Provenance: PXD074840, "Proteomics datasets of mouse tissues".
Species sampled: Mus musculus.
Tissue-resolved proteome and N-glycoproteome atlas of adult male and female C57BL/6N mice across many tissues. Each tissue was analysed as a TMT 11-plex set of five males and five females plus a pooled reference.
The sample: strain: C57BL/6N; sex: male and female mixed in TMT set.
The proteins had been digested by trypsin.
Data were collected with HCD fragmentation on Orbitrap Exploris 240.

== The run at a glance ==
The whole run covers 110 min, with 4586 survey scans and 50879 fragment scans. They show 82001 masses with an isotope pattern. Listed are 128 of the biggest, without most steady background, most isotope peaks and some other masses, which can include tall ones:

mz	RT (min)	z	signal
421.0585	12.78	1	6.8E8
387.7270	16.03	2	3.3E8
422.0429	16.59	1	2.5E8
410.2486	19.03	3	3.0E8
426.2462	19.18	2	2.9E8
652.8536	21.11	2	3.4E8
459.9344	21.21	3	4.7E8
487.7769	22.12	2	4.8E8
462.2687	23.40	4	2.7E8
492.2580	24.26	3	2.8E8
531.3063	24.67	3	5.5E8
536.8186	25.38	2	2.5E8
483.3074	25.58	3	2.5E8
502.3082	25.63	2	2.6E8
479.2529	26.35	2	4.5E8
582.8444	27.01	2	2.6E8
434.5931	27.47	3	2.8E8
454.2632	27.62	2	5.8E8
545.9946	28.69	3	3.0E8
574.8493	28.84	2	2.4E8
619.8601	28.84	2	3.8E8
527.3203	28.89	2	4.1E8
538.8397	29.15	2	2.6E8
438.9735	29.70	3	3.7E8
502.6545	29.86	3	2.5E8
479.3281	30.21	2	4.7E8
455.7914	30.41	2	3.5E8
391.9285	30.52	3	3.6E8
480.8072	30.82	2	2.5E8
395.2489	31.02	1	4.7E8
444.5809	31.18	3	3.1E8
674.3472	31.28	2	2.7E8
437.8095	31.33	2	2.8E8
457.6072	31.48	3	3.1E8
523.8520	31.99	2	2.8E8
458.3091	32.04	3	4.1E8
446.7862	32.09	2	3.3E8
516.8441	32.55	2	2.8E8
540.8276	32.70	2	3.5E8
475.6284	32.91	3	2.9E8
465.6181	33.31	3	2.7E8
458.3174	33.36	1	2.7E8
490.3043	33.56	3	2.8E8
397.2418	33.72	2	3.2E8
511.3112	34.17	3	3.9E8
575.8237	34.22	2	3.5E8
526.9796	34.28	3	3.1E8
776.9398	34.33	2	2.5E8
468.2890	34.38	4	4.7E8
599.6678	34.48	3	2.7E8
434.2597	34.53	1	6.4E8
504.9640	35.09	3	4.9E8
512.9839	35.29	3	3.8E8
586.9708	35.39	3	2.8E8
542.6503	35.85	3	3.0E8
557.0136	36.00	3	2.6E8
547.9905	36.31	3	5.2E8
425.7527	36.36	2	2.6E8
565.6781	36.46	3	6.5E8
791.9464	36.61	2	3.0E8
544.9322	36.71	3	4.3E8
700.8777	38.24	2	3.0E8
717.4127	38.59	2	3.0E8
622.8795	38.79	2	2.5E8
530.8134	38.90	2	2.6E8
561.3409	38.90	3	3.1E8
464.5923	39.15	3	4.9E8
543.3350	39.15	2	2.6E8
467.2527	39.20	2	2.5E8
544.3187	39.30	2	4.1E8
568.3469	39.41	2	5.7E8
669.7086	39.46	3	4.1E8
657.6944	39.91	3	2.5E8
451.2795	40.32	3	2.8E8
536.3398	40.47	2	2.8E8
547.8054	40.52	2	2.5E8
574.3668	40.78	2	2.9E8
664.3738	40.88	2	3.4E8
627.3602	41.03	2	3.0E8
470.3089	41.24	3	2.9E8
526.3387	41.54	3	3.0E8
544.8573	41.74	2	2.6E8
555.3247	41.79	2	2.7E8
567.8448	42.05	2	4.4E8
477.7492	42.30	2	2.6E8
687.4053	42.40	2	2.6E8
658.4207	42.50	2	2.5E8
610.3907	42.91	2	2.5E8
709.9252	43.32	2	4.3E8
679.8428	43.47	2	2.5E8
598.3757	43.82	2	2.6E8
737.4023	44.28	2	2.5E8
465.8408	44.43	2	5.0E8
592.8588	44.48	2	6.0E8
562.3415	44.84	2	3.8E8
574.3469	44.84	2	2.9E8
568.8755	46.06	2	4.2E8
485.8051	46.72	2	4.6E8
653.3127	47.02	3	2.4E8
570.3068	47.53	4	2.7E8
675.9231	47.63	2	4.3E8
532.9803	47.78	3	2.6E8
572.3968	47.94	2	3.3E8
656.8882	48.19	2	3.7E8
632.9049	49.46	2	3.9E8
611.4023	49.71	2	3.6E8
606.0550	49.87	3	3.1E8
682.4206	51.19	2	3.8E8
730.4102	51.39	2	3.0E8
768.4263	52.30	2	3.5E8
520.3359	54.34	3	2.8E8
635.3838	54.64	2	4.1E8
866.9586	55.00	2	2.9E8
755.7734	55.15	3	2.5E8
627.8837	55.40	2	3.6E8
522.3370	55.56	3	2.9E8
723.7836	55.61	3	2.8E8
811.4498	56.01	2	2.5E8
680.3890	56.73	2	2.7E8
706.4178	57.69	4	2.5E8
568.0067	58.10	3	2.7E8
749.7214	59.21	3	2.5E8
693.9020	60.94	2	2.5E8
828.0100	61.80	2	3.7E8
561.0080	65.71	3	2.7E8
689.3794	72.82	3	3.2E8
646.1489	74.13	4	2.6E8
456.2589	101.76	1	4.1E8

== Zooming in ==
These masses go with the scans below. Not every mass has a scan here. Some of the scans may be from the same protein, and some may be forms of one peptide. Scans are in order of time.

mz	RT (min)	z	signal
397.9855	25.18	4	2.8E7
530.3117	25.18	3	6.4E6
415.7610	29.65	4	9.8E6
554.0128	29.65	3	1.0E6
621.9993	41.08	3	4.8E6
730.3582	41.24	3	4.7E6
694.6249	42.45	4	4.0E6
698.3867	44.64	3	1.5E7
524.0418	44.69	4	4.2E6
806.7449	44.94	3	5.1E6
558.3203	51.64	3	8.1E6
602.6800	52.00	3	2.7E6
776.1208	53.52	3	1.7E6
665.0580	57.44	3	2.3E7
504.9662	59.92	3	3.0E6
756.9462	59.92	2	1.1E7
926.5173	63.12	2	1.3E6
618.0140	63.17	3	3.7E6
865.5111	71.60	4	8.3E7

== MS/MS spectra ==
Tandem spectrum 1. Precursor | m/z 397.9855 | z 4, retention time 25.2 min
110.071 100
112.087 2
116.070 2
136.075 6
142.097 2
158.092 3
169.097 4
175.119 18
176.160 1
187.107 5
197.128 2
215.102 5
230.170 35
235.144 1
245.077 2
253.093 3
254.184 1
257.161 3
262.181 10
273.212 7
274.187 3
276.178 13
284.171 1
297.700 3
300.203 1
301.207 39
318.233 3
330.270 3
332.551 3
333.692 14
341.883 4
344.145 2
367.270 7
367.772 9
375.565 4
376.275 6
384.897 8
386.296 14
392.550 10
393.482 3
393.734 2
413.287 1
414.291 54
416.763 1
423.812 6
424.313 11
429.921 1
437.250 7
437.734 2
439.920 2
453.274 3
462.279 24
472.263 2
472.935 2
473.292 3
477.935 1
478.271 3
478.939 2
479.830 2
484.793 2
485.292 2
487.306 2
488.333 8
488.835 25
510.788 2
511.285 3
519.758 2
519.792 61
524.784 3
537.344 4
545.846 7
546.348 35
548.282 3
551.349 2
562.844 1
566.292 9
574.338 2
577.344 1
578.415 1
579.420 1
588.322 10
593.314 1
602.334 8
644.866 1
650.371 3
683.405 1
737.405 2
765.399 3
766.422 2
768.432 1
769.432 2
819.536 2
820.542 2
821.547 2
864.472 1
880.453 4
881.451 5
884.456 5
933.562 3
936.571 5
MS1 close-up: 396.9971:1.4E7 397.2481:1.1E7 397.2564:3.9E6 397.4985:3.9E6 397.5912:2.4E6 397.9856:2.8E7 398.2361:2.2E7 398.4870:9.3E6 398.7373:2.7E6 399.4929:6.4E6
Likeliest peptide: (+229.16)-AIHDK(+229.16)EYVR - 99%
Protein: Alpha-aminoadipic semialdehyde synthase, mitochondrial (Aass, Q99K67)
Peak identities: 110.071 is H immonium, 519.792 is y6++, 414.291 is b2, 301.207 is b1, 230.170 is intact tag, 462.279 is y5++, 175.119 is y1, 333.692 is b4++, 386.296 is a2, 276.178 is b3++, 392.550 is y7+++, 588.322 is y7++, 566.292 is y4, 384.897 is b6+++, 602.334 is DK(+229.16)E internal, 437.250 is y3, 273.212 is a1, 136.075 is Y immonium, 341.883 is b5+++, 274.187 is y2, 765.399 is DK(+229.16)EY internal, 158.092 is y1-NH3, 548.282 is y4-H2O, 650.371 is K(+229.16)EY internal, 453.274 is y5-H2O++, 253.093 is HD internal, 257.161 is y2-NH3, 473.292 is DK(+229.16) internal, 393.482 is precursor-H2O++++, 487.306 is K(+229.16)E internal, 393.734 is precursor-H2O++++ M+1, 112.087 is R-NH3 immonium, 510.788 is y6-H2O++, 551.349 is b3, 644.866 is y8++

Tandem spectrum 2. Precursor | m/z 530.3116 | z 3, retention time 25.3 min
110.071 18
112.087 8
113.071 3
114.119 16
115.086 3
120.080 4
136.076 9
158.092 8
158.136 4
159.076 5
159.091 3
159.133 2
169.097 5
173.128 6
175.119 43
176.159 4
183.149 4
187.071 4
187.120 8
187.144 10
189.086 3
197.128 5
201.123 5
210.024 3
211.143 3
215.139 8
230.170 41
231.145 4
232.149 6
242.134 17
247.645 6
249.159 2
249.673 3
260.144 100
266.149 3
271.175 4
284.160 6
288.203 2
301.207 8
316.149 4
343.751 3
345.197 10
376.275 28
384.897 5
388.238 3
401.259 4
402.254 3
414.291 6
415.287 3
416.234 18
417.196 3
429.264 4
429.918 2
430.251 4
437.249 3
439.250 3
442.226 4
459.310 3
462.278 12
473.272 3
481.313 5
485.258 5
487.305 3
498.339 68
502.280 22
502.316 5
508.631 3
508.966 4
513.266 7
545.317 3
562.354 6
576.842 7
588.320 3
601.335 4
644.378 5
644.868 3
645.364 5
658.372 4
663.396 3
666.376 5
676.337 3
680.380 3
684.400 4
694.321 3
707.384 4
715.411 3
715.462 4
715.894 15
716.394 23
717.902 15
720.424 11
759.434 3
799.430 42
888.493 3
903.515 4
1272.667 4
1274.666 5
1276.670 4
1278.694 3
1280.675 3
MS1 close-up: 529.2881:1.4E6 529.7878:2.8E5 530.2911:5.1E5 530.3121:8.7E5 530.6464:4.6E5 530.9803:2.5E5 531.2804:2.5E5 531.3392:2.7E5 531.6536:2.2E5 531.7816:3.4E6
The same neutral mass as scan 1, in a different charge state and at about the same time. The peaks in common include scan 1's b1, b2, y1, y3, y5++, y7++ and y8++.
Likeliest peptide: (+229.16)-AIHDK(+229.16)EYVR - 98%
Protein: Alpha-aminoadipic semialdehyde synthase, mitochondrial (Aass, Q99K67)
Peak identities: 175.119 is y1, 230.170 is intact tag, 110.071 is H immonium, 462.278 is y5++, 136.076 is Y immonium, 301.207 is b1, 158.092 is y1-NH3, 112.087 is R-NH3 immonium, 576.842 is b6++, 414.291 is b2, 645.364 is y8++ M+1, 666.376 is b4, 658.372 is b7++, 437.249 is y3, 644.868 is y8++, 588.320 is y7++

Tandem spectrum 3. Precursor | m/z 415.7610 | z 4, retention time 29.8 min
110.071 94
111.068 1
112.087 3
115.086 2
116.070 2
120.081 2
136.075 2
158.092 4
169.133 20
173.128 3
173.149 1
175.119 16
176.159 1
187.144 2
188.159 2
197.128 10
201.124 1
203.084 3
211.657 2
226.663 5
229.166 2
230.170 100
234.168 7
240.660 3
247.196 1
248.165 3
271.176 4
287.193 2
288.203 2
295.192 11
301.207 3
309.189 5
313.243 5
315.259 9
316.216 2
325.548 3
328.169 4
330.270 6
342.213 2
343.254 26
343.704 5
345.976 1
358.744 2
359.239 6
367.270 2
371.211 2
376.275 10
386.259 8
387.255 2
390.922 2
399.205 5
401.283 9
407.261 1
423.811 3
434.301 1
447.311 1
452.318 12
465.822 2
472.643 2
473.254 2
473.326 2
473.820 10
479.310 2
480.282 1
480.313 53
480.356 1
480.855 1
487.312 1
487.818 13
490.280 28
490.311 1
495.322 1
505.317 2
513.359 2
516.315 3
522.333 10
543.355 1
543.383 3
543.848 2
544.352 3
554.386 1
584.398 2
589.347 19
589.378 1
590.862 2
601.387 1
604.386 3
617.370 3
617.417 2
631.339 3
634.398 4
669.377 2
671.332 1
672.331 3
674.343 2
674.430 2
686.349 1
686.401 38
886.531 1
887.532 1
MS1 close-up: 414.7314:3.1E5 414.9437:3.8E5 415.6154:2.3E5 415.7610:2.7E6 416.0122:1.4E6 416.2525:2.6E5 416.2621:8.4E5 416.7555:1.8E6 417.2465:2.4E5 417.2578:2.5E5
Likeliest peptide: (+229.16)-LHHK(+229.16)PVMALR - 99%
Protein: Alpha-aminoadipic semialdehyde synthase, mitochondrial (Aass, Q99K67)
Peak identities: 230.170 is intact tag, 110.071 is H immonium, 480.313 is b2, 686.401 is y6, 490.280 is y4, 343.254 is b1, 169.133 is PV-CO internal, 589.347 is y5, 175.119 is y1, 487.818 is b4++, 452.318 is a2, 522.333 is y7++, 197.128 is PV internal, 315.259 is a1, 359.239 is y3, 399.205 is PVMA internal, 309.189 is b3++, 343.704 is y6++, 271.176 is y2-NH3, 158.092 is y1-NH3, 328.169 is PVM internal, 325.548 is b4+++, 617.370 is b3, 203.084 is MA internal, 112.087 is R-NH3 immonium, 240.660 is b2++, 288.203 is y2, 590.862 is y8++, 479.310 is b4-NH3++, 342.213 is y3-NH3, 669.377 is y6-NH3, 473.254 is y4-NH3, 390.922 is b6+++, 589.378 is a3, 554.386 is K(+229.16)PV internal, 495.322 is HK(+229.16) internal

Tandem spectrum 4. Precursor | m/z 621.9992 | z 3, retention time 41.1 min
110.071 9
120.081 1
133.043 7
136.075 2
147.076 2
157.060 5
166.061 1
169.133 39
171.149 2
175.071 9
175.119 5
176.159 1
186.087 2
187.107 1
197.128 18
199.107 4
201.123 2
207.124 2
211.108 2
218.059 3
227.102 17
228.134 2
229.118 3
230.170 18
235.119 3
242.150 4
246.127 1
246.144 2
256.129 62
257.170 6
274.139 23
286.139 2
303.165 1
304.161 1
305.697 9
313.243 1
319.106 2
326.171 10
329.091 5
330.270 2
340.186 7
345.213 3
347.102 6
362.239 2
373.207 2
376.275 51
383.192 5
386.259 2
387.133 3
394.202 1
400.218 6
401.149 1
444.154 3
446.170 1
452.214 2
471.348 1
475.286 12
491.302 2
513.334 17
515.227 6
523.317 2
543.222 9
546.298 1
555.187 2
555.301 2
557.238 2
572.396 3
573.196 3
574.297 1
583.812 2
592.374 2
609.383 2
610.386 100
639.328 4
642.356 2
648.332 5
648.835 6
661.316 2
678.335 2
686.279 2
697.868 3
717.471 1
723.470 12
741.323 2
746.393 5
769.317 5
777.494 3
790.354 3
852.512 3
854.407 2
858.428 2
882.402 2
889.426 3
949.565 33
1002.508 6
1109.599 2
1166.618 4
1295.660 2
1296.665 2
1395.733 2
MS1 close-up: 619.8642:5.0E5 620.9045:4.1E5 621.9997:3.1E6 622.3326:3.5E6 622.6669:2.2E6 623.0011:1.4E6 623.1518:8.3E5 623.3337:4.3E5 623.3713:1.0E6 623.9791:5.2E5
Likeliest peptide: SSVVPVEGC(+57.02)PELPHK(+229.16) - 99%
Protein: Alpha-aminoadipic semialdehyde synthase, mitochondrial (Aass, Q99K67)
Peak identities: 610.386 is y3, 256.129 is b3-H2O, 376.275 is y1, 169.133 is VP-CO internal, 949.565 is y6, 274.139 is b3, 197.128 is VP internal, 230.170 is intact tag, 227.102 is PE internal, 513.334 is y2, 475.286 is y6++, 723.470 is y4, 326.171 is PVE internal, 175.071 is b2, 305.697 is y3++, 543.222 is PVEGC(+57.02) internal, 110.071 is H immonium, 340.186 is PEL internal, 133.043 is C(cam) immonium, 648.835 is y9++ M+1, 347.102 is EGC(+57.02) internal, 257.170 is y2++, 746.393 is y11++, 648.332 is y9++, 329.091 is EGC(+57.02)-H2O internal, 383.192 is PVEG internal, 157.060 is b2-H2O, 639.328 is y9-H2O++, 199.107 is PE-CO internal, 1166.618 is y8, 697.868 is y10++, 444.154 is EGC(+57.02)P internal, 852.512 is y5, 218.059 is GC(+57.02) internal, 235.119 is PH internal, 387.133 is C(+57.02)PE internal, 229.118 is VE internal, 345.213 is a4, 583.812 is y8++, 147.076 is a2, 201.123 is VE-CO internal, 373.207 is b4, 286.139 is VEG internal, 555.301 is y7++, 1296.665 is y9 M+1, 246.144 is a3, 207.124 is PH-CO internal, 211.108 is VE-H2O internal, 362.239 is y4++, 1109.599 is y7, 1295.660 is y9, 592.374 is y3-H2O, 446.170 is VEGC(+57.02) internal, 546.298 is y7-H2O++, 574.297 is PELPH internal, 187.107 is SV internal

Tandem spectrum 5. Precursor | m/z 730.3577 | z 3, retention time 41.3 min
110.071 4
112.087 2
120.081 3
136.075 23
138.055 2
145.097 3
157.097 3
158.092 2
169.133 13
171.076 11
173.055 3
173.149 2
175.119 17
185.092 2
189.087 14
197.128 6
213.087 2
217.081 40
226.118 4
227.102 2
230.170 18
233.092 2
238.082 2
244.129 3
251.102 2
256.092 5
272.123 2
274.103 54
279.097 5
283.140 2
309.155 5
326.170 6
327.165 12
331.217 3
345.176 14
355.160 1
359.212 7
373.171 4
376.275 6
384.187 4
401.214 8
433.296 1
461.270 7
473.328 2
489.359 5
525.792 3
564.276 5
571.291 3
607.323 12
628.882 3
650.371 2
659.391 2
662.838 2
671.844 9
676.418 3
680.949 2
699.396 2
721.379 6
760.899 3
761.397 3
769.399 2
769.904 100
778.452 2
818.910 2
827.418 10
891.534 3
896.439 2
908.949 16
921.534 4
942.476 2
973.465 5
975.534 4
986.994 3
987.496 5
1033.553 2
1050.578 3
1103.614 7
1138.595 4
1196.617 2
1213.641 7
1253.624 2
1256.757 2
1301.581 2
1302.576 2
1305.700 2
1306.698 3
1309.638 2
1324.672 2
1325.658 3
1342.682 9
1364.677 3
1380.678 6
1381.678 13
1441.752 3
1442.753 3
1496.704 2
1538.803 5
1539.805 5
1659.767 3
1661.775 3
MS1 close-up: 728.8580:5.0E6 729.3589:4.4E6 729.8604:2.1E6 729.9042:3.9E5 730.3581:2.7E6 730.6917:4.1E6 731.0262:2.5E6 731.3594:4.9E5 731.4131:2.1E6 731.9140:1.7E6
Likeliest peptide: TDGVYDPVEYEK(+229.16)YPER - 99%
Protein: Alpha-aminoadipic semialdehyde synthase, mitochondrial (Aass, Q99K67)
Peak identities: 769.904 is y10++, 274.103 is b3, 217.081 is b2, 136.075 is Y immonium, 230.170 is intact tag, 175.119 is y1, 908.949 is y12++, 345.176 is a4, 189.087 is a2, 169.133 is PV-CO internal, 607.323 is y7++, 827.418 is y11++, 1342.682 is y8, 671.844 is y8++, 401.214 is y3, 461.270 is y5++, 1213.641 is y7, 721.379 is y9++, 197.128 is PV internal, 326.170 is PVE internal, 279.097 is YD internal, 987.496 is y14++ M+1, 1539.805 is y10 M+1, 564.276 is y4, 256.092 is b3-H2O, 1538.803 is y10, 384.187 is y3-NH3, 921.534 is y5, 373.171 is b4, 975.534 is PVEYEK(+229.16) internal, 173.055 is DG internal, 761.397 is y10-NH3++, 986.994 is y14++, 760.899 is y10-H2O++, 1050.578 is y6, 157.097 is GV internal, 525.792 is y6++, 1442.753 is y9 M+1, 1441.752 is y9, 1325.658 is y8-NH3, 272.123 is DGV internal, 213.087 is DP internal, 650.371 is YEK(+229.16) internal, 662.838 is y8-H2O++, 251.102 is YD-CO internal, 185.092 is DP-CO internal, 112.087 is R-NH3 immonium, 1196.617 is y7-NH3, 227.102 is PE internal, 818.910 is y11-NH3++, 1324.672 is y8-H2O, 158.092 is y1-NH3, 1033.553 is y6-NH3, 355.160 is b4-H2O

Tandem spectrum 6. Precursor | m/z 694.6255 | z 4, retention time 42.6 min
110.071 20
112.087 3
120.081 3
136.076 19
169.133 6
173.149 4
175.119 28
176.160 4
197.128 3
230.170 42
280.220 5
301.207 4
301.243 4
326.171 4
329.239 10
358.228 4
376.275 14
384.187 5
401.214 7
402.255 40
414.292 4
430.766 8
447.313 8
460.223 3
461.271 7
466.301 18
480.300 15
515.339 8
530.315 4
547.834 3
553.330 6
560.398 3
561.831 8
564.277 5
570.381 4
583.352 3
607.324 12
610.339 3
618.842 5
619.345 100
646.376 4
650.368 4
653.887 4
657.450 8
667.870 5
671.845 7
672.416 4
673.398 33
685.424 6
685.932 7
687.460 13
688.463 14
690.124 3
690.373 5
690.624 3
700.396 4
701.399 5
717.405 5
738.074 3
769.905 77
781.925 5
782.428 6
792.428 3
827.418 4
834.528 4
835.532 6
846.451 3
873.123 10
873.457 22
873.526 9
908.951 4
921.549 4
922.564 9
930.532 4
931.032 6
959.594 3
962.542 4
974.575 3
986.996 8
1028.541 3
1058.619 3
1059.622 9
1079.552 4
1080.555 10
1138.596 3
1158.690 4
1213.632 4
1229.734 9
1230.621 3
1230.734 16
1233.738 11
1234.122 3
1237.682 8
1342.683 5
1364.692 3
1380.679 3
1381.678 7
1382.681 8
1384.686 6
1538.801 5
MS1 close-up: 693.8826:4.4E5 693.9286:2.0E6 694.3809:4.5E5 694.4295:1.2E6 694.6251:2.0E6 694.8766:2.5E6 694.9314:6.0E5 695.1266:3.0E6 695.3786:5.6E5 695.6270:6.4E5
Compared with scan 5, the neutral mass is about 586.42 Da heavier. Shared peaks include that scan's y7++, y8, y8++, y10, y10++, y11++, y12++ and y14++. Moved by the same mass: that scan's b4 to 959.594 (b5 here).
Likeliest peptide: (+229.16)-K(+229.16)TDGVYDPVEYEK(+229.16)YPER - 99%
Protein: Alpha-aminoadipic semialdehyde synthase, mitochondrial (Aass, Q99K67)
Peak identities: 619.345 is b7++, 769.905 is y10++, 230.170 is intact tag, 402.255 is b3++, 175.119 is y1, 136.076 is Y immonium, 480.300 is b5++, 607.324 is y7++, 561.831 is b6++, 986.996 is y14++, 1237.682 is b7, 430.766 is b4++, 461.271 is y5++, 401.214 is y3, 671.845 is y8++, 169.133 is PV-CO internal, 782.428 is b10++ M+1, 667.870 is b8++, 1342.683 is y8, 717.405 is b9++, 564.277 is y4, 690.373 is precursor-NH3++++, 781.925 is b10++, 384.187 is y3-NH3, 1538.801 is y10, 908.951 is y12++, 650.368 is YEK(+229.16) internal, 827.418 is y11++, 326.171 is PVE internal, 1213.632 is y7, 197.128 is PV internal, 792.428 is b14+++, 690.624 is precursor-NH3++++ M+1, 738.074 is b13+++, 112.087 is R-NH3 immonium, 690.124 is precursor-H2O++++, 959.594 is b5, 610.339 is b7-H2O++
Likely interfering peptide: (+229.16)-VHSFPTLK(+229.16) [z=2] - 376.275 is y1, 553.330 is b3, 687.460 is y4, 700.396 is b4, 834.528 is y5, 1058.619 is y7

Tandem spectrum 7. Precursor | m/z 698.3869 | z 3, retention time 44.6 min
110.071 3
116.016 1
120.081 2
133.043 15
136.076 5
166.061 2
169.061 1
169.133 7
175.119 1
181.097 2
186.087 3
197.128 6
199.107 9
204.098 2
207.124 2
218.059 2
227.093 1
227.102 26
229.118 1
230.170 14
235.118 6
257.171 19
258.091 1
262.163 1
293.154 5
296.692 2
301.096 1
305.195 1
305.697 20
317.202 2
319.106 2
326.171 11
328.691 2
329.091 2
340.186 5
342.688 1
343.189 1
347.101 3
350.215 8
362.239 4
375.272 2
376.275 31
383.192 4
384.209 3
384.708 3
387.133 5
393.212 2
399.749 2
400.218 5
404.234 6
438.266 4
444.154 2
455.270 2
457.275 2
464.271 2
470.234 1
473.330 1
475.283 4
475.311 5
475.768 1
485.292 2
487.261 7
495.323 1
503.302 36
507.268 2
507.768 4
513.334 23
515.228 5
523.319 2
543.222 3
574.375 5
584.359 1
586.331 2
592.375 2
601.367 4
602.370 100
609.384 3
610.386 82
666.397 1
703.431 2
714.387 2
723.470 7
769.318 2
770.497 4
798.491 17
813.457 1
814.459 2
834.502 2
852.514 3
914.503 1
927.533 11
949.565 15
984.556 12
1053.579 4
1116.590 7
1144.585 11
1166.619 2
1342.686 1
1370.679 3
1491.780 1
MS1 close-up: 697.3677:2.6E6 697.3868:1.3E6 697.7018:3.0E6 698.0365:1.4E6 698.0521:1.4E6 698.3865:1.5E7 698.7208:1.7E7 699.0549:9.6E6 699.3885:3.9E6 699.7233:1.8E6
Compared with scan 4, this peptide measures about 229.16 Da heavier. Shared peaks include scan 4's y3, y3++, y4, y4++, y5, y6, y6++ and y8. Shifted by that mass: scan 4's b2 to 404.234, b3 to 503.302, b4 to 602.370.
Likeliest peptide: (+229.16)-SSVVPVEGC(+57.02)PELPHK(+229.16) - 99%
Protein: Alpha-aminoadipic semialdehyde synthase, mitochondrial (Aass, Q99K67)
Peak identities: 602.370 is b4, 610.386 is y3, 503.302 is b3, 376.275 is y1, 227.102 is PE internal, 513.334 is y2, 305.697 is y3++, 257.171 is y2++, 798.491 is b6, 949.565 is y6, 133.043 is C(cam) immonium, 230.170 is intact tag, 984.556 is b8, 326.171 is PVE internal, 1144.585 is b9, 927.533 is b7, 199.107 is PE-CO internal, 723.470 is y4, 169.133 is VP-CO internal, 1116.590 is a9, 404.234 is b2, 197.128 is VP internal, 235.118 is PH internal, 340.186 is PEL internal, 475.311 is a3, 387.133 is C(+57.02)PE internal, 574.375 is a4, 475.283 is y6++, 770.497 is a6, 362.239 is y4++, 383.192 is PVEG internal, 110.071 is H immonium, 1370.679 is b11, 347.101 is EGC(+57.02) internal, 543.222 is PVEGC(+57.02) internal, 852.514 is y5, 207.124 is PH-CO internal, 218.059 is GC(+57.02) internal, 317.202 is b1, 1166.619 is y8, 329.091 is EGC(+57.02)-H2O internal, 834.502 is y5-H2O, 592.375 is y3-H2O, 444.154 is EGC(+57.02)P internal, 485.292 is b3-H2O, 1491.780 is y11, 1342.686 is a11, 258.091 is C(+57.02)P internal, 584.359 is b4-H2O, 229.118 is VE internal, 495.323 is y2-H2O
Likely interfering peptide: (+229.16)-AHM(+15.99)VTLDYTVQVPGTGR [z=3] - 175.119 is y1, 438.266 is b2, 487.261 is y5, 586.331 is y6, 714.387 is y7, 813.457 is y8, 914.503 is y9

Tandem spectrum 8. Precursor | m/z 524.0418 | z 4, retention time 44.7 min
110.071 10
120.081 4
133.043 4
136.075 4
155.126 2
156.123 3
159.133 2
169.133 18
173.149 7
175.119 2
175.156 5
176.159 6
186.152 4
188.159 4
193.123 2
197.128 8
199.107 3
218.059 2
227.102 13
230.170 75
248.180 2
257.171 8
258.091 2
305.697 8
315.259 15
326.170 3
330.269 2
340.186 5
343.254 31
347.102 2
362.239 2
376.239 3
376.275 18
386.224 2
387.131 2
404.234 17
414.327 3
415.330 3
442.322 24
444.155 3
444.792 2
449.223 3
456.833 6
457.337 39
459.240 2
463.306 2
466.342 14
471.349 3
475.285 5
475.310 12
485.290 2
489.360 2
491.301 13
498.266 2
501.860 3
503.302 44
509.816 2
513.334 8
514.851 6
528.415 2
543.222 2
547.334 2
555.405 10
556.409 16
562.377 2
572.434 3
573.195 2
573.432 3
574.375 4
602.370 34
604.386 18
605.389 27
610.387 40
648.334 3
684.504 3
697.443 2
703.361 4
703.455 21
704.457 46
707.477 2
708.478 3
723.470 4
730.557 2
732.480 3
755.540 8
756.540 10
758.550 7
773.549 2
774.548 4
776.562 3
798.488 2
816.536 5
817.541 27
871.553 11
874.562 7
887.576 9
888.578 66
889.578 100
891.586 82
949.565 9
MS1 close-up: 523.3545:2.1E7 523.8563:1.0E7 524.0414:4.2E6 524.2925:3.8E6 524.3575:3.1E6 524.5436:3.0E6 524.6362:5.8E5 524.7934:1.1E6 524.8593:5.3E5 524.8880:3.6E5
The same neutral mass as scan 7, in a different charge state and at about the same time. Shared peaks include scan 7's y2, y2++, y3, y3++, y4, y4++, y6 and y6++.
Likeliest peptide: (+229.16)-SSVVPVEGC(+57.02)PELPHK(+229.16) - 99%
Protein: Alpha-aminoadipic semialdehyde synthase, mitochondrial (Aass, Q99K67)
Peak identities: 230.170 is intact tag, 503.302 is b3, 610.387 is y3, 602.370 is b4, 376.275 is y1, 404.234 is b2, 475.310 is a3, 110.071 is H immonium, 949.565 is y6, 305.697 is y3++, 257.171 is y2++, 513.334 is y2, 340.186 is PEL internal, 475.285 is y6++, 574.375 is a4, 133.043 is C(cam) immonium, 723.470 is y4, 326.170 is PVE internal, 376.239 is a2, 648.334 is y9++, 444.155 is EGC(+57.02)P internal, 347.102 is EGC(+57.02) internal, 386.224 is b2-H2O, 362.239 is y4++, 798.488 is b6, 543.222 is PVEGC(+57.02) internal, 485.290 is b3-H2O, 387.131 is C(+57.02)PE internal

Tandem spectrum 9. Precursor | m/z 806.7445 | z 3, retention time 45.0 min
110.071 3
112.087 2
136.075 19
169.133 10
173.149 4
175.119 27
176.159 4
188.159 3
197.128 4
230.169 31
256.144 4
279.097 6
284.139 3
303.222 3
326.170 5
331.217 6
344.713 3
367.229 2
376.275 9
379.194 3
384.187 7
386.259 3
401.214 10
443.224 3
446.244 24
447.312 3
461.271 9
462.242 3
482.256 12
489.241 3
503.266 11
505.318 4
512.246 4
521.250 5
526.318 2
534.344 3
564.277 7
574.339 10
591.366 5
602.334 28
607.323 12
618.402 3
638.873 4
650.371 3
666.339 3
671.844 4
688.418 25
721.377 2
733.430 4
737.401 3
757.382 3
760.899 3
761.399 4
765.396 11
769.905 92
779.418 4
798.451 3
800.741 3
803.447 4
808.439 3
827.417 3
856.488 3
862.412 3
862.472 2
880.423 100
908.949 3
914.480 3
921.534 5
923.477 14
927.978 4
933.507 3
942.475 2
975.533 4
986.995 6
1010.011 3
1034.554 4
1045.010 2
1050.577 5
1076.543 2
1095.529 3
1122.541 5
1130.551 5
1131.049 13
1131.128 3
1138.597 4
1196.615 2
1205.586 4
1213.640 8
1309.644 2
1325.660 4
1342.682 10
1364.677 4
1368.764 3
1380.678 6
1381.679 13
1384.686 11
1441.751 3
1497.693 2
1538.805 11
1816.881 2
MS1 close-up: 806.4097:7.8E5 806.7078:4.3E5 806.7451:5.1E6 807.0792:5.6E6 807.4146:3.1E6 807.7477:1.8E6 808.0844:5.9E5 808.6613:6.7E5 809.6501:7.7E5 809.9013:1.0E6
Against scan 5, this peptide measures about 229.16 Da heavier. Recurring here: scan 5's y8++, y9, y9++, y10, y10++, y11++, y12++ and y14++. Moved by the same mass: scan 5's b2 to 446.244, b3 to 503.266, b4 to 602.334.
Likeliest peptide: (+229.16)-TDGVYDPVEYEK(+229.16)YPER - 99%
Protein: Alpha-aminoadipic semialdehyde synthase, mitochondrial (Aass, Q99K67)
Peak identities: 880.423 is b6, 769.905 is y10++, 230.169 is intact tag, 602.334 is b4, 175.119 is y1, 446.244 is b2, 136.075 is Y immonium, 607.323 is y7++, 1538.805 is y10, 503.266 is b3, 765.396 is b5, 574.339 is a4, 1342.682 is y8, 169.133 is PV-CO internal, 401.214 is y3, 461.271 is y5++, 1213.640 is y7, 564.277 is y4, 384.187 is y3-NH3, 331.217 is b1, 279.097 is YD internal, 986.995 is y14++, 1050.577 is y6, 921.534 is y5, 326.170 is PVE internal, 975.533 is PVEYEK(+229.16) internal, 671.844 is y8++, 197.128 is PV internal, 1205.586 is b9, 927.978 is b12++, 1325.660 is y8-NH3, 761.399 is y10-NH3++, 303.222 is a1, 1441.751 is y9, 908.949 is y12++, 862.412 is b6-H2O, 737.401 is a5, 650.371 is YEK(+229.16) internal, 800.741 is precursor-H2O+++, 760.899 is y10-H2O++, 827.417 is y11++, 1076.543 is b8, 1816.881 is y12, 1196.615 is y7-NH3, 112.087 is R-NH3 immonium, 1497.693 is b11, 721.377 is y9++

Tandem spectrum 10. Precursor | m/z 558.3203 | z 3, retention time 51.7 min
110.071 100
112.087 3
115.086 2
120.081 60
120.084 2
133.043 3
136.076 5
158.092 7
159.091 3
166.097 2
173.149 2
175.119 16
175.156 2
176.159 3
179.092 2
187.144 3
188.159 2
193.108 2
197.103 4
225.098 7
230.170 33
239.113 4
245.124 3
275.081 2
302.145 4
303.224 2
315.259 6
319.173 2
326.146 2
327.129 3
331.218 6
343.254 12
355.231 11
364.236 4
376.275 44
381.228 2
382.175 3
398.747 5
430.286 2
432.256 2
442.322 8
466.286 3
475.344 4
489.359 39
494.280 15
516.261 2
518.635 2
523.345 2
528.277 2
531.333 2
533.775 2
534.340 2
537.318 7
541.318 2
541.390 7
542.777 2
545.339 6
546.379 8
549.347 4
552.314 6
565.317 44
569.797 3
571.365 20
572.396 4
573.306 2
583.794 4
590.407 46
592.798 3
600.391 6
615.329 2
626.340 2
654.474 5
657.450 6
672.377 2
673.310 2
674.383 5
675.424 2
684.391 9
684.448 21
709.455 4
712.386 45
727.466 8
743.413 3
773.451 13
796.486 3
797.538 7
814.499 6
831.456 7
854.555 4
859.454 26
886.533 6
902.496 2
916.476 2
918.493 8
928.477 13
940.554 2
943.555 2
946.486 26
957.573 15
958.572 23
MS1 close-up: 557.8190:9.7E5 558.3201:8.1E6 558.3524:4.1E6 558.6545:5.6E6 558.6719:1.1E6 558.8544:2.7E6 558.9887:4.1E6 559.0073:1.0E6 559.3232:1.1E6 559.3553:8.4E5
Likeliest peptide: (+229.16)-TYAFFSHTIK(+229.16) - 99%
Protein: Alpha-aminoadipic semialdehyde synthase, mitochondrial (Aass, Q99K67)
Peak identities: 110.071 is H immonium, 120.081 is F immonium, 590.407 is y3, 712.386 is b4, 565.317 is b3, 376.275 is y1, 489.359 is y2, 230.170 is intact tag, 859.454 is b5, 946.486 is b6, 494.280 is b2, 928.477 is b6-H2O, 355.231 is y4-H2O++, 684.391 is a4, 727.466 is y4, 918.493 is a6, 831.456 is a5, 225.098 is SH internal, 537.318 is a3, 814.499 is y5, 331.218 is b1, 552.314 is precursor-H2O+++, 136.076 is Y immonium, 398.747 is y5-H2O++, 239.113 is HT internal, 583.794 is b8-H2O++, 572.396 is y3-H2O, 709.455 is y4-H2O, 364.236 is y4++, 197.103 is SH-CO internal, 592.798 is b8++, 796.486 is y5-H2O, 466.286 is a2, 382.175 is YAF internal, 943.555 is y6-H2O, 303.224 is a1, 326.146 is SHT internal
Likely interfering peptide: (+229.16)-LVEIIGSR [z=2] - 175.119 is y1, 319.173 is y3, 432.256 is y4, 442.322 is b2, 545.339 is y5, 571.365 is b3, 674.383 is y6, 684.448 is b4, 773.451 is y7, 797.538 is b5, 854.555 is b6

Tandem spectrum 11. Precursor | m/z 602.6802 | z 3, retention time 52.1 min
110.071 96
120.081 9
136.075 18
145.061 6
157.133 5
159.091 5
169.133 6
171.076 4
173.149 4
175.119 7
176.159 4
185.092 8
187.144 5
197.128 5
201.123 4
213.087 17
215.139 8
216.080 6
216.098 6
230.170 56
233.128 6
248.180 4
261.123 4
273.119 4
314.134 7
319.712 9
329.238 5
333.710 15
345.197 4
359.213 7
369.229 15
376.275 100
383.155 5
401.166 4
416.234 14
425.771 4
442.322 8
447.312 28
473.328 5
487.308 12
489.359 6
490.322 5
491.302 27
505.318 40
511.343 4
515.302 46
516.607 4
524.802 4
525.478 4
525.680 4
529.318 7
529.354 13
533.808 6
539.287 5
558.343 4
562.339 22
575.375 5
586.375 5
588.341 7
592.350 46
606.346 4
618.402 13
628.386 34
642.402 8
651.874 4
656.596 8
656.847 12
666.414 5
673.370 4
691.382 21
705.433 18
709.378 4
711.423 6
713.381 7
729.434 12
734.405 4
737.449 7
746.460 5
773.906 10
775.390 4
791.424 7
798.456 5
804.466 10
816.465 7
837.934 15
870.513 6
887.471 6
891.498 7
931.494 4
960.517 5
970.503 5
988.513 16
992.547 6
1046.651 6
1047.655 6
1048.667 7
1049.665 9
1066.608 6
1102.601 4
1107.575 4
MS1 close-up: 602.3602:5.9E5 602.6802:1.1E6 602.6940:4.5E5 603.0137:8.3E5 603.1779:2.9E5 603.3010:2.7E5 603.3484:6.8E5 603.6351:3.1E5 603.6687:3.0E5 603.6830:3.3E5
Likeliest peptide: (+229.16)-DAVITSN(+0.98)GLLTDK(+229.16) - 99%
Protein: Alpha-aminoadipic semialdehyde synthase, mitochondrial (Aass, Q99K67)
Peak identities: 376.275 is y1, 230.170 is intact tag, 515.302 is b3, 592.350 is y3, 628.386 is b4, 491.302 is y2, 705.433 is y4, 988.513 is b8, 416.234 is b2, 487.308 is a3, 729.434 is b5, 816.465 is b6, 711.423 is b5-H2O, 970.503 is b8-H2O, 960.517 is a8, 798.456 is b6-H2O, 345.197 is b1, 931.494 is b7

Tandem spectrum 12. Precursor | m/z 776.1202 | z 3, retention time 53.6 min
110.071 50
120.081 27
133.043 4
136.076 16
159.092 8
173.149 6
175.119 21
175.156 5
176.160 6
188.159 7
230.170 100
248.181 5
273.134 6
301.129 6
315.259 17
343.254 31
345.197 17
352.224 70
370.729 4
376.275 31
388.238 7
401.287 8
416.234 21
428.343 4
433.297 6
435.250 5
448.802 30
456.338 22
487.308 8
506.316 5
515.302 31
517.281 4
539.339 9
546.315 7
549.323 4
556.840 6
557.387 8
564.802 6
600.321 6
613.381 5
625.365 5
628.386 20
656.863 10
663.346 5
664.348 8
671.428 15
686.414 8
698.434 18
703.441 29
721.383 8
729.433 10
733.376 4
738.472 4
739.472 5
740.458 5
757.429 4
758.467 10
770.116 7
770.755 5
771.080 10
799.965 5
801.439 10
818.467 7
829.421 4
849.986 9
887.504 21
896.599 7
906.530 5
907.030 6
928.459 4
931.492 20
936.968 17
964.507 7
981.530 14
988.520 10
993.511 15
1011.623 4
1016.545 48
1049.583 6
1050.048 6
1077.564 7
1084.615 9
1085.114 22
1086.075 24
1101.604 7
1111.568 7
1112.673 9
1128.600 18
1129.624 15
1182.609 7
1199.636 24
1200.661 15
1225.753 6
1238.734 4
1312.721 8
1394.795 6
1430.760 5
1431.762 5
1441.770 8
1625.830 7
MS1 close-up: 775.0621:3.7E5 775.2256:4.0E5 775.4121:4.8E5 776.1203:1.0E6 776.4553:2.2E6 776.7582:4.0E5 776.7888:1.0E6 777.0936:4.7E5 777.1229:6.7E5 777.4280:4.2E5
Relative to scan 11, the neutral mass is about 520.32 Da heavier. Recurring here: scan 11's b1, b2, b3, b4, b5, b7, b8 and y1. Shifted by that mass: scan 11's y2 to 1011.623 (y4 here), y3 to 1112.673 (y5 here), y4 to 1225.753 (y6 here).
Likeliest peptide: (+229.16)-DAVITSN(+0.98)GLLTDK(+229.16)YK(+229.16) - 99%
Protein: Alpha-aminoadipic semialdehyde synthase, mitochondrial (Aass, Q99K67)
Peak identities: 230.170 is intact tag, 515.302 is b3, 376.275 is y1, 448.802 is y3++, 416.234 is b2, 931.492 is b7, 628.386 is b4, 698.434 is y8++, 345.197 is b1, 136.076 is Y immonium, 988.520 is b8, 729.433 is b5, 1112.673 is y5, 849.986 is y11++, 539.339 is y2, 487.308 is a3, 896.599 is y3, 770.116 is precursor-H2O+++, 1101.604 is b9, 388.238 is a2, 907.030 is y12++ M+1, 1225.753 is y6, 556.840 is y5++, 906.530 is y12++, 1431.762 is b12 M+1, 506.316 is y4++, 1430.760 is b12, 613.381 is y6++, 1011.623 is y4

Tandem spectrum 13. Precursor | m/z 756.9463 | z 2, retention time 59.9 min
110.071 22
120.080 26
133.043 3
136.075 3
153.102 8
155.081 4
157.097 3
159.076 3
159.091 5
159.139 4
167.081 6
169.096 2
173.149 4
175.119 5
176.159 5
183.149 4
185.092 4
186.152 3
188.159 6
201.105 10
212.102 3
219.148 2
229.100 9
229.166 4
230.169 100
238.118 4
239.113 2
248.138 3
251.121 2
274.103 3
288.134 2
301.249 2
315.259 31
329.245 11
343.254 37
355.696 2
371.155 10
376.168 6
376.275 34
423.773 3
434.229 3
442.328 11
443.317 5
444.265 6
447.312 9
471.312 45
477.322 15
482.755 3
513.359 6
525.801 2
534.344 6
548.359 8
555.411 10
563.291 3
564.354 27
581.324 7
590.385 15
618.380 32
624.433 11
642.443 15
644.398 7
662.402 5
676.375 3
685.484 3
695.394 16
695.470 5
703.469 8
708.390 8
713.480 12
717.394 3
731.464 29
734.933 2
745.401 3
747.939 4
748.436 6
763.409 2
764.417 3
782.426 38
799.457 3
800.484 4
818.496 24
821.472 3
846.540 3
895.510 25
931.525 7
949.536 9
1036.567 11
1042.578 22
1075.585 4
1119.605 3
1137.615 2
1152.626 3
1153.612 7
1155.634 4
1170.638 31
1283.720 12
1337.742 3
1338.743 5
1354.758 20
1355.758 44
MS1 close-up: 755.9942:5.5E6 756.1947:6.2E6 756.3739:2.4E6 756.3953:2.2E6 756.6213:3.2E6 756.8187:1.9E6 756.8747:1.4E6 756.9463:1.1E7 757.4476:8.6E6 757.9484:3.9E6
Likeliest peptide: (+229.16)-IQFLSMSTK(+229.16) - 99%
Protein: Alpha-aminoadipic semialdehyde synthase, mitochondrial (Aass, Q99K67)
Peak identities: 230.169 is intact tag, 471.312 is b2, 782.426 is y5, 343.254 is b1, 376.275 is y1, 618.380 is b3, 1170.638 is y8, 315.259 is a1, 731.464 is b4, 564.354 is y3, 120.080 is F immonium, 895.510 is y6, 818.496 is b5, 1042.578 is y7, 695.394 is y4, 477.322 is y2, 590.385 is a3, 1036.567 is b7, 949.536 is b6, 703.469 is a4, 931.525 is b6-H2O, 1153.612 is y8-NH3, 748.436 is precursor-NH3++, 443.317 is a2, 800.484 is b5-H2O, 747.939 is precursor-H2O++, 1119.605 is b8-H2O, 764.417 is y5-H2O, 1152.626 is y8-H2O, 1137.615 is b8

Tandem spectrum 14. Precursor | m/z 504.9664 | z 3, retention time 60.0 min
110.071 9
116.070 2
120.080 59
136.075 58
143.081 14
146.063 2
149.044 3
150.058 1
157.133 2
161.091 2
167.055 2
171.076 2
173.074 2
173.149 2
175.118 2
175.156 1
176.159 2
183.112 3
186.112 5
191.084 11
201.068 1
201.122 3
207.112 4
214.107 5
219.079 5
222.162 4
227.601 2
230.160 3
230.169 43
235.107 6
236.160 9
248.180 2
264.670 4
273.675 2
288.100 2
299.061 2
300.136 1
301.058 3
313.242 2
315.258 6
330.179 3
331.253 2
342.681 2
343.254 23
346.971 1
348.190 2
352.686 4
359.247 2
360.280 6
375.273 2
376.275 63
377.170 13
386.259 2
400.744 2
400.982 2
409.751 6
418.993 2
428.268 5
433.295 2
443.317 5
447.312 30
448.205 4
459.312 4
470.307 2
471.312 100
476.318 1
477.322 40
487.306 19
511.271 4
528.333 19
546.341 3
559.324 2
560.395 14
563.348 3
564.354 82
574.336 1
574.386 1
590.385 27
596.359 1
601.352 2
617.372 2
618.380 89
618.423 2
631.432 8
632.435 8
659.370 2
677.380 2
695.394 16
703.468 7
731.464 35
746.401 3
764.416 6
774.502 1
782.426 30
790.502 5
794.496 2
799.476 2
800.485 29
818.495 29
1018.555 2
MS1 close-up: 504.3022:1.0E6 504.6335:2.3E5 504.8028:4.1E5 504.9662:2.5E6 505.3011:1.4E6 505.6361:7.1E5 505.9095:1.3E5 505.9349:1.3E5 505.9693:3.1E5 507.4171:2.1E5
The same neutral mass as scan 13, in a different charge state and at about the same time. Shared peaks include scan 13's b3, b4, b5, y1, y2, y3, y4 and y5.
Likeliest peptide: (+229.16)-IQFLSMSTK(+229.16) - 99%
Protein: Alpha-aminoadipic semialdehyde synthase, mitochondrial (Aass, Q99K67)
Peak identities: 471.312 is b2, 618.380 is b3, 564.354 is y3, 376.275 is y1, 120.080 is F immonium, 230.169 is intact tag, 477.322 is y2, 731.464 is b4, 782.426 is y5, 818.495 is b5, 800.485 is b5-H2O, 590.385 is a3, 343.254 is b1, 695.394 is y4, 191.084 is SM-CO internal, 703.468 is a4, 315.258 is a1, 764.416 is y5-H2O, 443.317 is a2, 790.502 is a5, 219.079 is SM internal, 459.312 is y2-H2O, 230.160 is y2-H2O++, 183.112 is LS-H2O internal, 546.341 is y3-H2O, 201.122 is LS internal, 330.179 is FLS-H2O internal, 601.352 is b3-NH3, 273.675 is y3-H2O++, 1018.555 is b7-H2O, 677.380 is y4-H2O, 359.247 is y1-NH3, 348.190 is FLS internal, 201.068 is SM-H2O internal

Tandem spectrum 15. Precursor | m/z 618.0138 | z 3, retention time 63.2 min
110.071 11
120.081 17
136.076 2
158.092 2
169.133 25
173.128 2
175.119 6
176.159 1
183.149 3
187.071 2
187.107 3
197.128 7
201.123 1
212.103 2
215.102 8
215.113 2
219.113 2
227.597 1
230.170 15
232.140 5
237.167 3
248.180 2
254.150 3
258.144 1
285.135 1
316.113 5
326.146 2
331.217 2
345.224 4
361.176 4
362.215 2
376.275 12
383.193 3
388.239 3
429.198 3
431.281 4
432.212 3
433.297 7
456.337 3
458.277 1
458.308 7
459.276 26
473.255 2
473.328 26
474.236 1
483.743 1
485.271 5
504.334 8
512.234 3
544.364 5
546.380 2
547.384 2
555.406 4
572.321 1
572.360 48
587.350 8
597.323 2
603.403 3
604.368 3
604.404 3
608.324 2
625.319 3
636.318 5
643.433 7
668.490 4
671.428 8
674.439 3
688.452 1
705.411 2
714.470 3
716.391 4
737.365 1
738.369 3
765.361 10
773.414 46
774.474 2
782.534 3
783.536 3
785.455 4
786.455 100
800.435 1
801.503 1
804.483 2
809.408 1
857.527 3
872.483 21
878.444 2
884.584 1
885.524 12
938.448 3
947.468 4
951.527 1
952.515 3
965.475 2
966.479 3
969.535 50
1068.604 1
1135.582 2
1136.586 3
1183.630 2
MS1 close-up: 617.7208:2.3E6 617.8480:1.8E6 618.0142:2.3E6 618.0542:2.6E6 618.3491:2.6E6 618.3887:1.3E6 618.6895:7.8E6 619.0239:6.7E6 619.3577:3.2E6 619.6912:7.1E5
Likeliest peptide: (+229.16)-DAGYEISLGLMPK(+229.16) - 90%
Protein: Alpha-aminoadipic semialdehyde synthase, mitochondrial (Aass, Q99K67)
Peak identities: 473.328 is y2, 230.170 is intact tag, 376.275 is y1, 765.361 is b5, 636.318 is b4, 947.468 is b7-H2O, 237.167 is y2++, 1136.586 is b9 M+1, 604.368 is y3, 388.239 is a2, 1135.582 is b9, 774.474 is y5, 878.444 is b6, 965.475 is b7, 136.076 is Y immonium, 608.324 is a4, 473.255 is b3, 737.365 is a5
Likely interfering peptide: (+229.16)-ILVLNTPNNPLGK(+229.16) [z=3] - 433.297 is y2, 456.337 is b2, 546.380 is y3, 555.406 is b3, 643.433 is y4, 668.490 is b4, 782.534 is b5

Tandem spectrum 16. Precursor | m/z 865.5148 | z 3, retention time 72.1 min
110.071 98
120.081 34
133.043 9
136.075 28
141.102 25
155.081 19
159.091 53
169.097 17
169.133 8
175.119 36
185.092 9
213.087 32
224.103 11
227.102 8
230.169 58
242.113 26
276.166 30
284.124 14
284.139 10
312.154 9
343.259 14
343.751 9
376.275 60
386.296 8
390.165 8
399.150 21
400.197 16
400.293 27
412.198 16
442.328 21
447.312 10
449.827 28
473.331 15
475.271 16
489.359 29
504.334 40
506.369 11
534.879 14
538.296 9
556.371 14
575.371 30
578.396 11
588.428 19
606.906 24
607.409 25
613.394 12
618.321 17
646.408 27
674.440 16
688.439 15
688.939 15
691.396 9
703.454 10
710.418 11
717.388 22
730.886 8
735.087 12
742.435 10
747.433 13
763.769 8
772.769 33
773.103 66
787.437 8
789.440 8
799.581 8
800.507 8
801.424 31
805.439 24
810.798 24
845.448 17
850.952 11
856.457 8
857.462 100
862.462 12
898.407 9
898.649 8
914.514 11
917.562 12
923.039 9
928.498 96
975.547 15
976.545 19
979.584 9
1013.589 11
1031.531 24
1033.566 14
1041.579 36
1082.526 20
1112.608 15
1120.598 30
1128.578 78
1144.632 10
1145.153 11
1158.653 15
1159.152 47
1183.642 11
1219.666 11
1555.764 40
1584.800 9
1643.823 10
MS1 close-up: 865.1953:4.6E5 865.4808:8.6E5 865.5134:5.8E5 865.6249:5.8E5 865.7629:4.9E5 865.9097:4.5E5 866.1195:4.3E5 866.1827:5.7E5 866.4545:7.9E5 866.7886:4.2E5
Likeliest peptide: (+229.16)-K(+229.16)VLVLGSGYVSGPVLEYLSR - 90%
Protein: Alpha-aminoadipic semialdehyde synthase, mitochondrial (Aass, Q99K67)
Peak identities: 230.169 is intact tag, 175.119 is y1, 1120.598 is y10, 136.075 is Y immonium, 449.827 is b4++, 400.293 is b3++, 607.409 is b8++ M+1, 606.906 is b8++, 976.545 is y8, 688.939 is b9++ M+1, 688.439 is b9++, 1033.566 is y9, 534.879 is b6++, 862.462 is y7-NH3, 506.369 is b5++, 1219.666 is y11, 578.396 is b7++, 538.296 is y4, 343.751 is b2++, 799.581 is b3, 898.649 is b4
Likely interfering peptide: (+229.16)-ILESDRK(+229.16)EPLFGISTGNIITGLAAGAK(+229.16) [z=4] - 376.275 is y1, 447.312 is y2, 504.334 is y3, 575.371 is y4, 646.408 is y5, 787.437 is b5, 917.562 is y8

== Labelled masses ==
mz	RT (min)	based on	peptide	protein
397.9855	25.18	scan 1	(+229.16)-AIHDK(+229.16)EYVR	Aass
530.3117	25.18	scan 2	(+229.16)-AIHDK(+229.16)EYVR	Aass
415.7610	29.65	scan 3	(+229.16)-LHHK(+229.16)PVMALR	Aass
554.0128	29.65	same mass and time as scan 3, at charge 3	(+229.16)-LHHK(+229.16)PVMALR	Aass
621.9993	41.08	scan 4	SSVVPVEGC(+57.02)PELPHK(+229.16)	Aass
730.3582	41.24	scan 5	TDGVYDPVEYEK(+229.16)YPER	Aass
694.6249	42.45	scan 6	(+229.16)-K(+229.16)TDGVYDPVEYEK(+229.16)YPER	Aass
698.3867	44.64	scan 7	(+229.16)-SSVVPVEGC(+57.02)PELPHK(+229.16)	Aass
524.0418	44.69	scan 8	(+229.16)-SSVVPVEGC(+57.02)PELPHK(+229.16)	Aass
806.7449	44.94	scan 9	(+229.16)-TDGVYDPVEYEK(+229.16)YPER	Aass
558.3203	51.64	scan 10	(+229.16)-TYAFFSHTIK(+229.16)	Aass
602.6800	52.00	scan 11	(+229.16)-DAVITSN(+0.98)GLLTDK(+229.16)	Aass
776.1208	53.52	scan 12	(+229.16)-DAVITSN(+0.98)GLLTDK(+229.16)YK(+229.16)	Aass
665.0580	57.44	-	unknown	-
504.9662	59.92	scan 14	(+229.16)-IQFLSMSTK(+229.16)	Aass
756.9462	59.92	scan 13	(+229.16)-IQFLSMSTK(+229.16)	Aass
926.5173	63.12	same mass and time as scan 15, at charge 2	(+229.16)-DAGYEISLGLMPK(+229.16)	Aass
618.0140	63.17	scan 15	(+229.16)-DAGYEISLGLMPK(+229.16)	Aass
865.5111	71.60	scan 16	(+229.16)-K(+229.16)VLVLGSGYVSGPVLEYLSR	Aass

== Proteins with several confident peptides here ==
- Scans 1, 2, 3, 4, 5, 6, 7, 8, 9, 10, 11, 12, 13, 14, 15 and 16: 11 peptides of Alpha-aminoadipic semialdehyde synthase, mitochondrial (Aass, Q99K67). These scans cover residues 20-29, 66-74, 105-114, 200-212, 274-290, 334-348, 446-460, 472-480 and 482-501 of its 926 residues.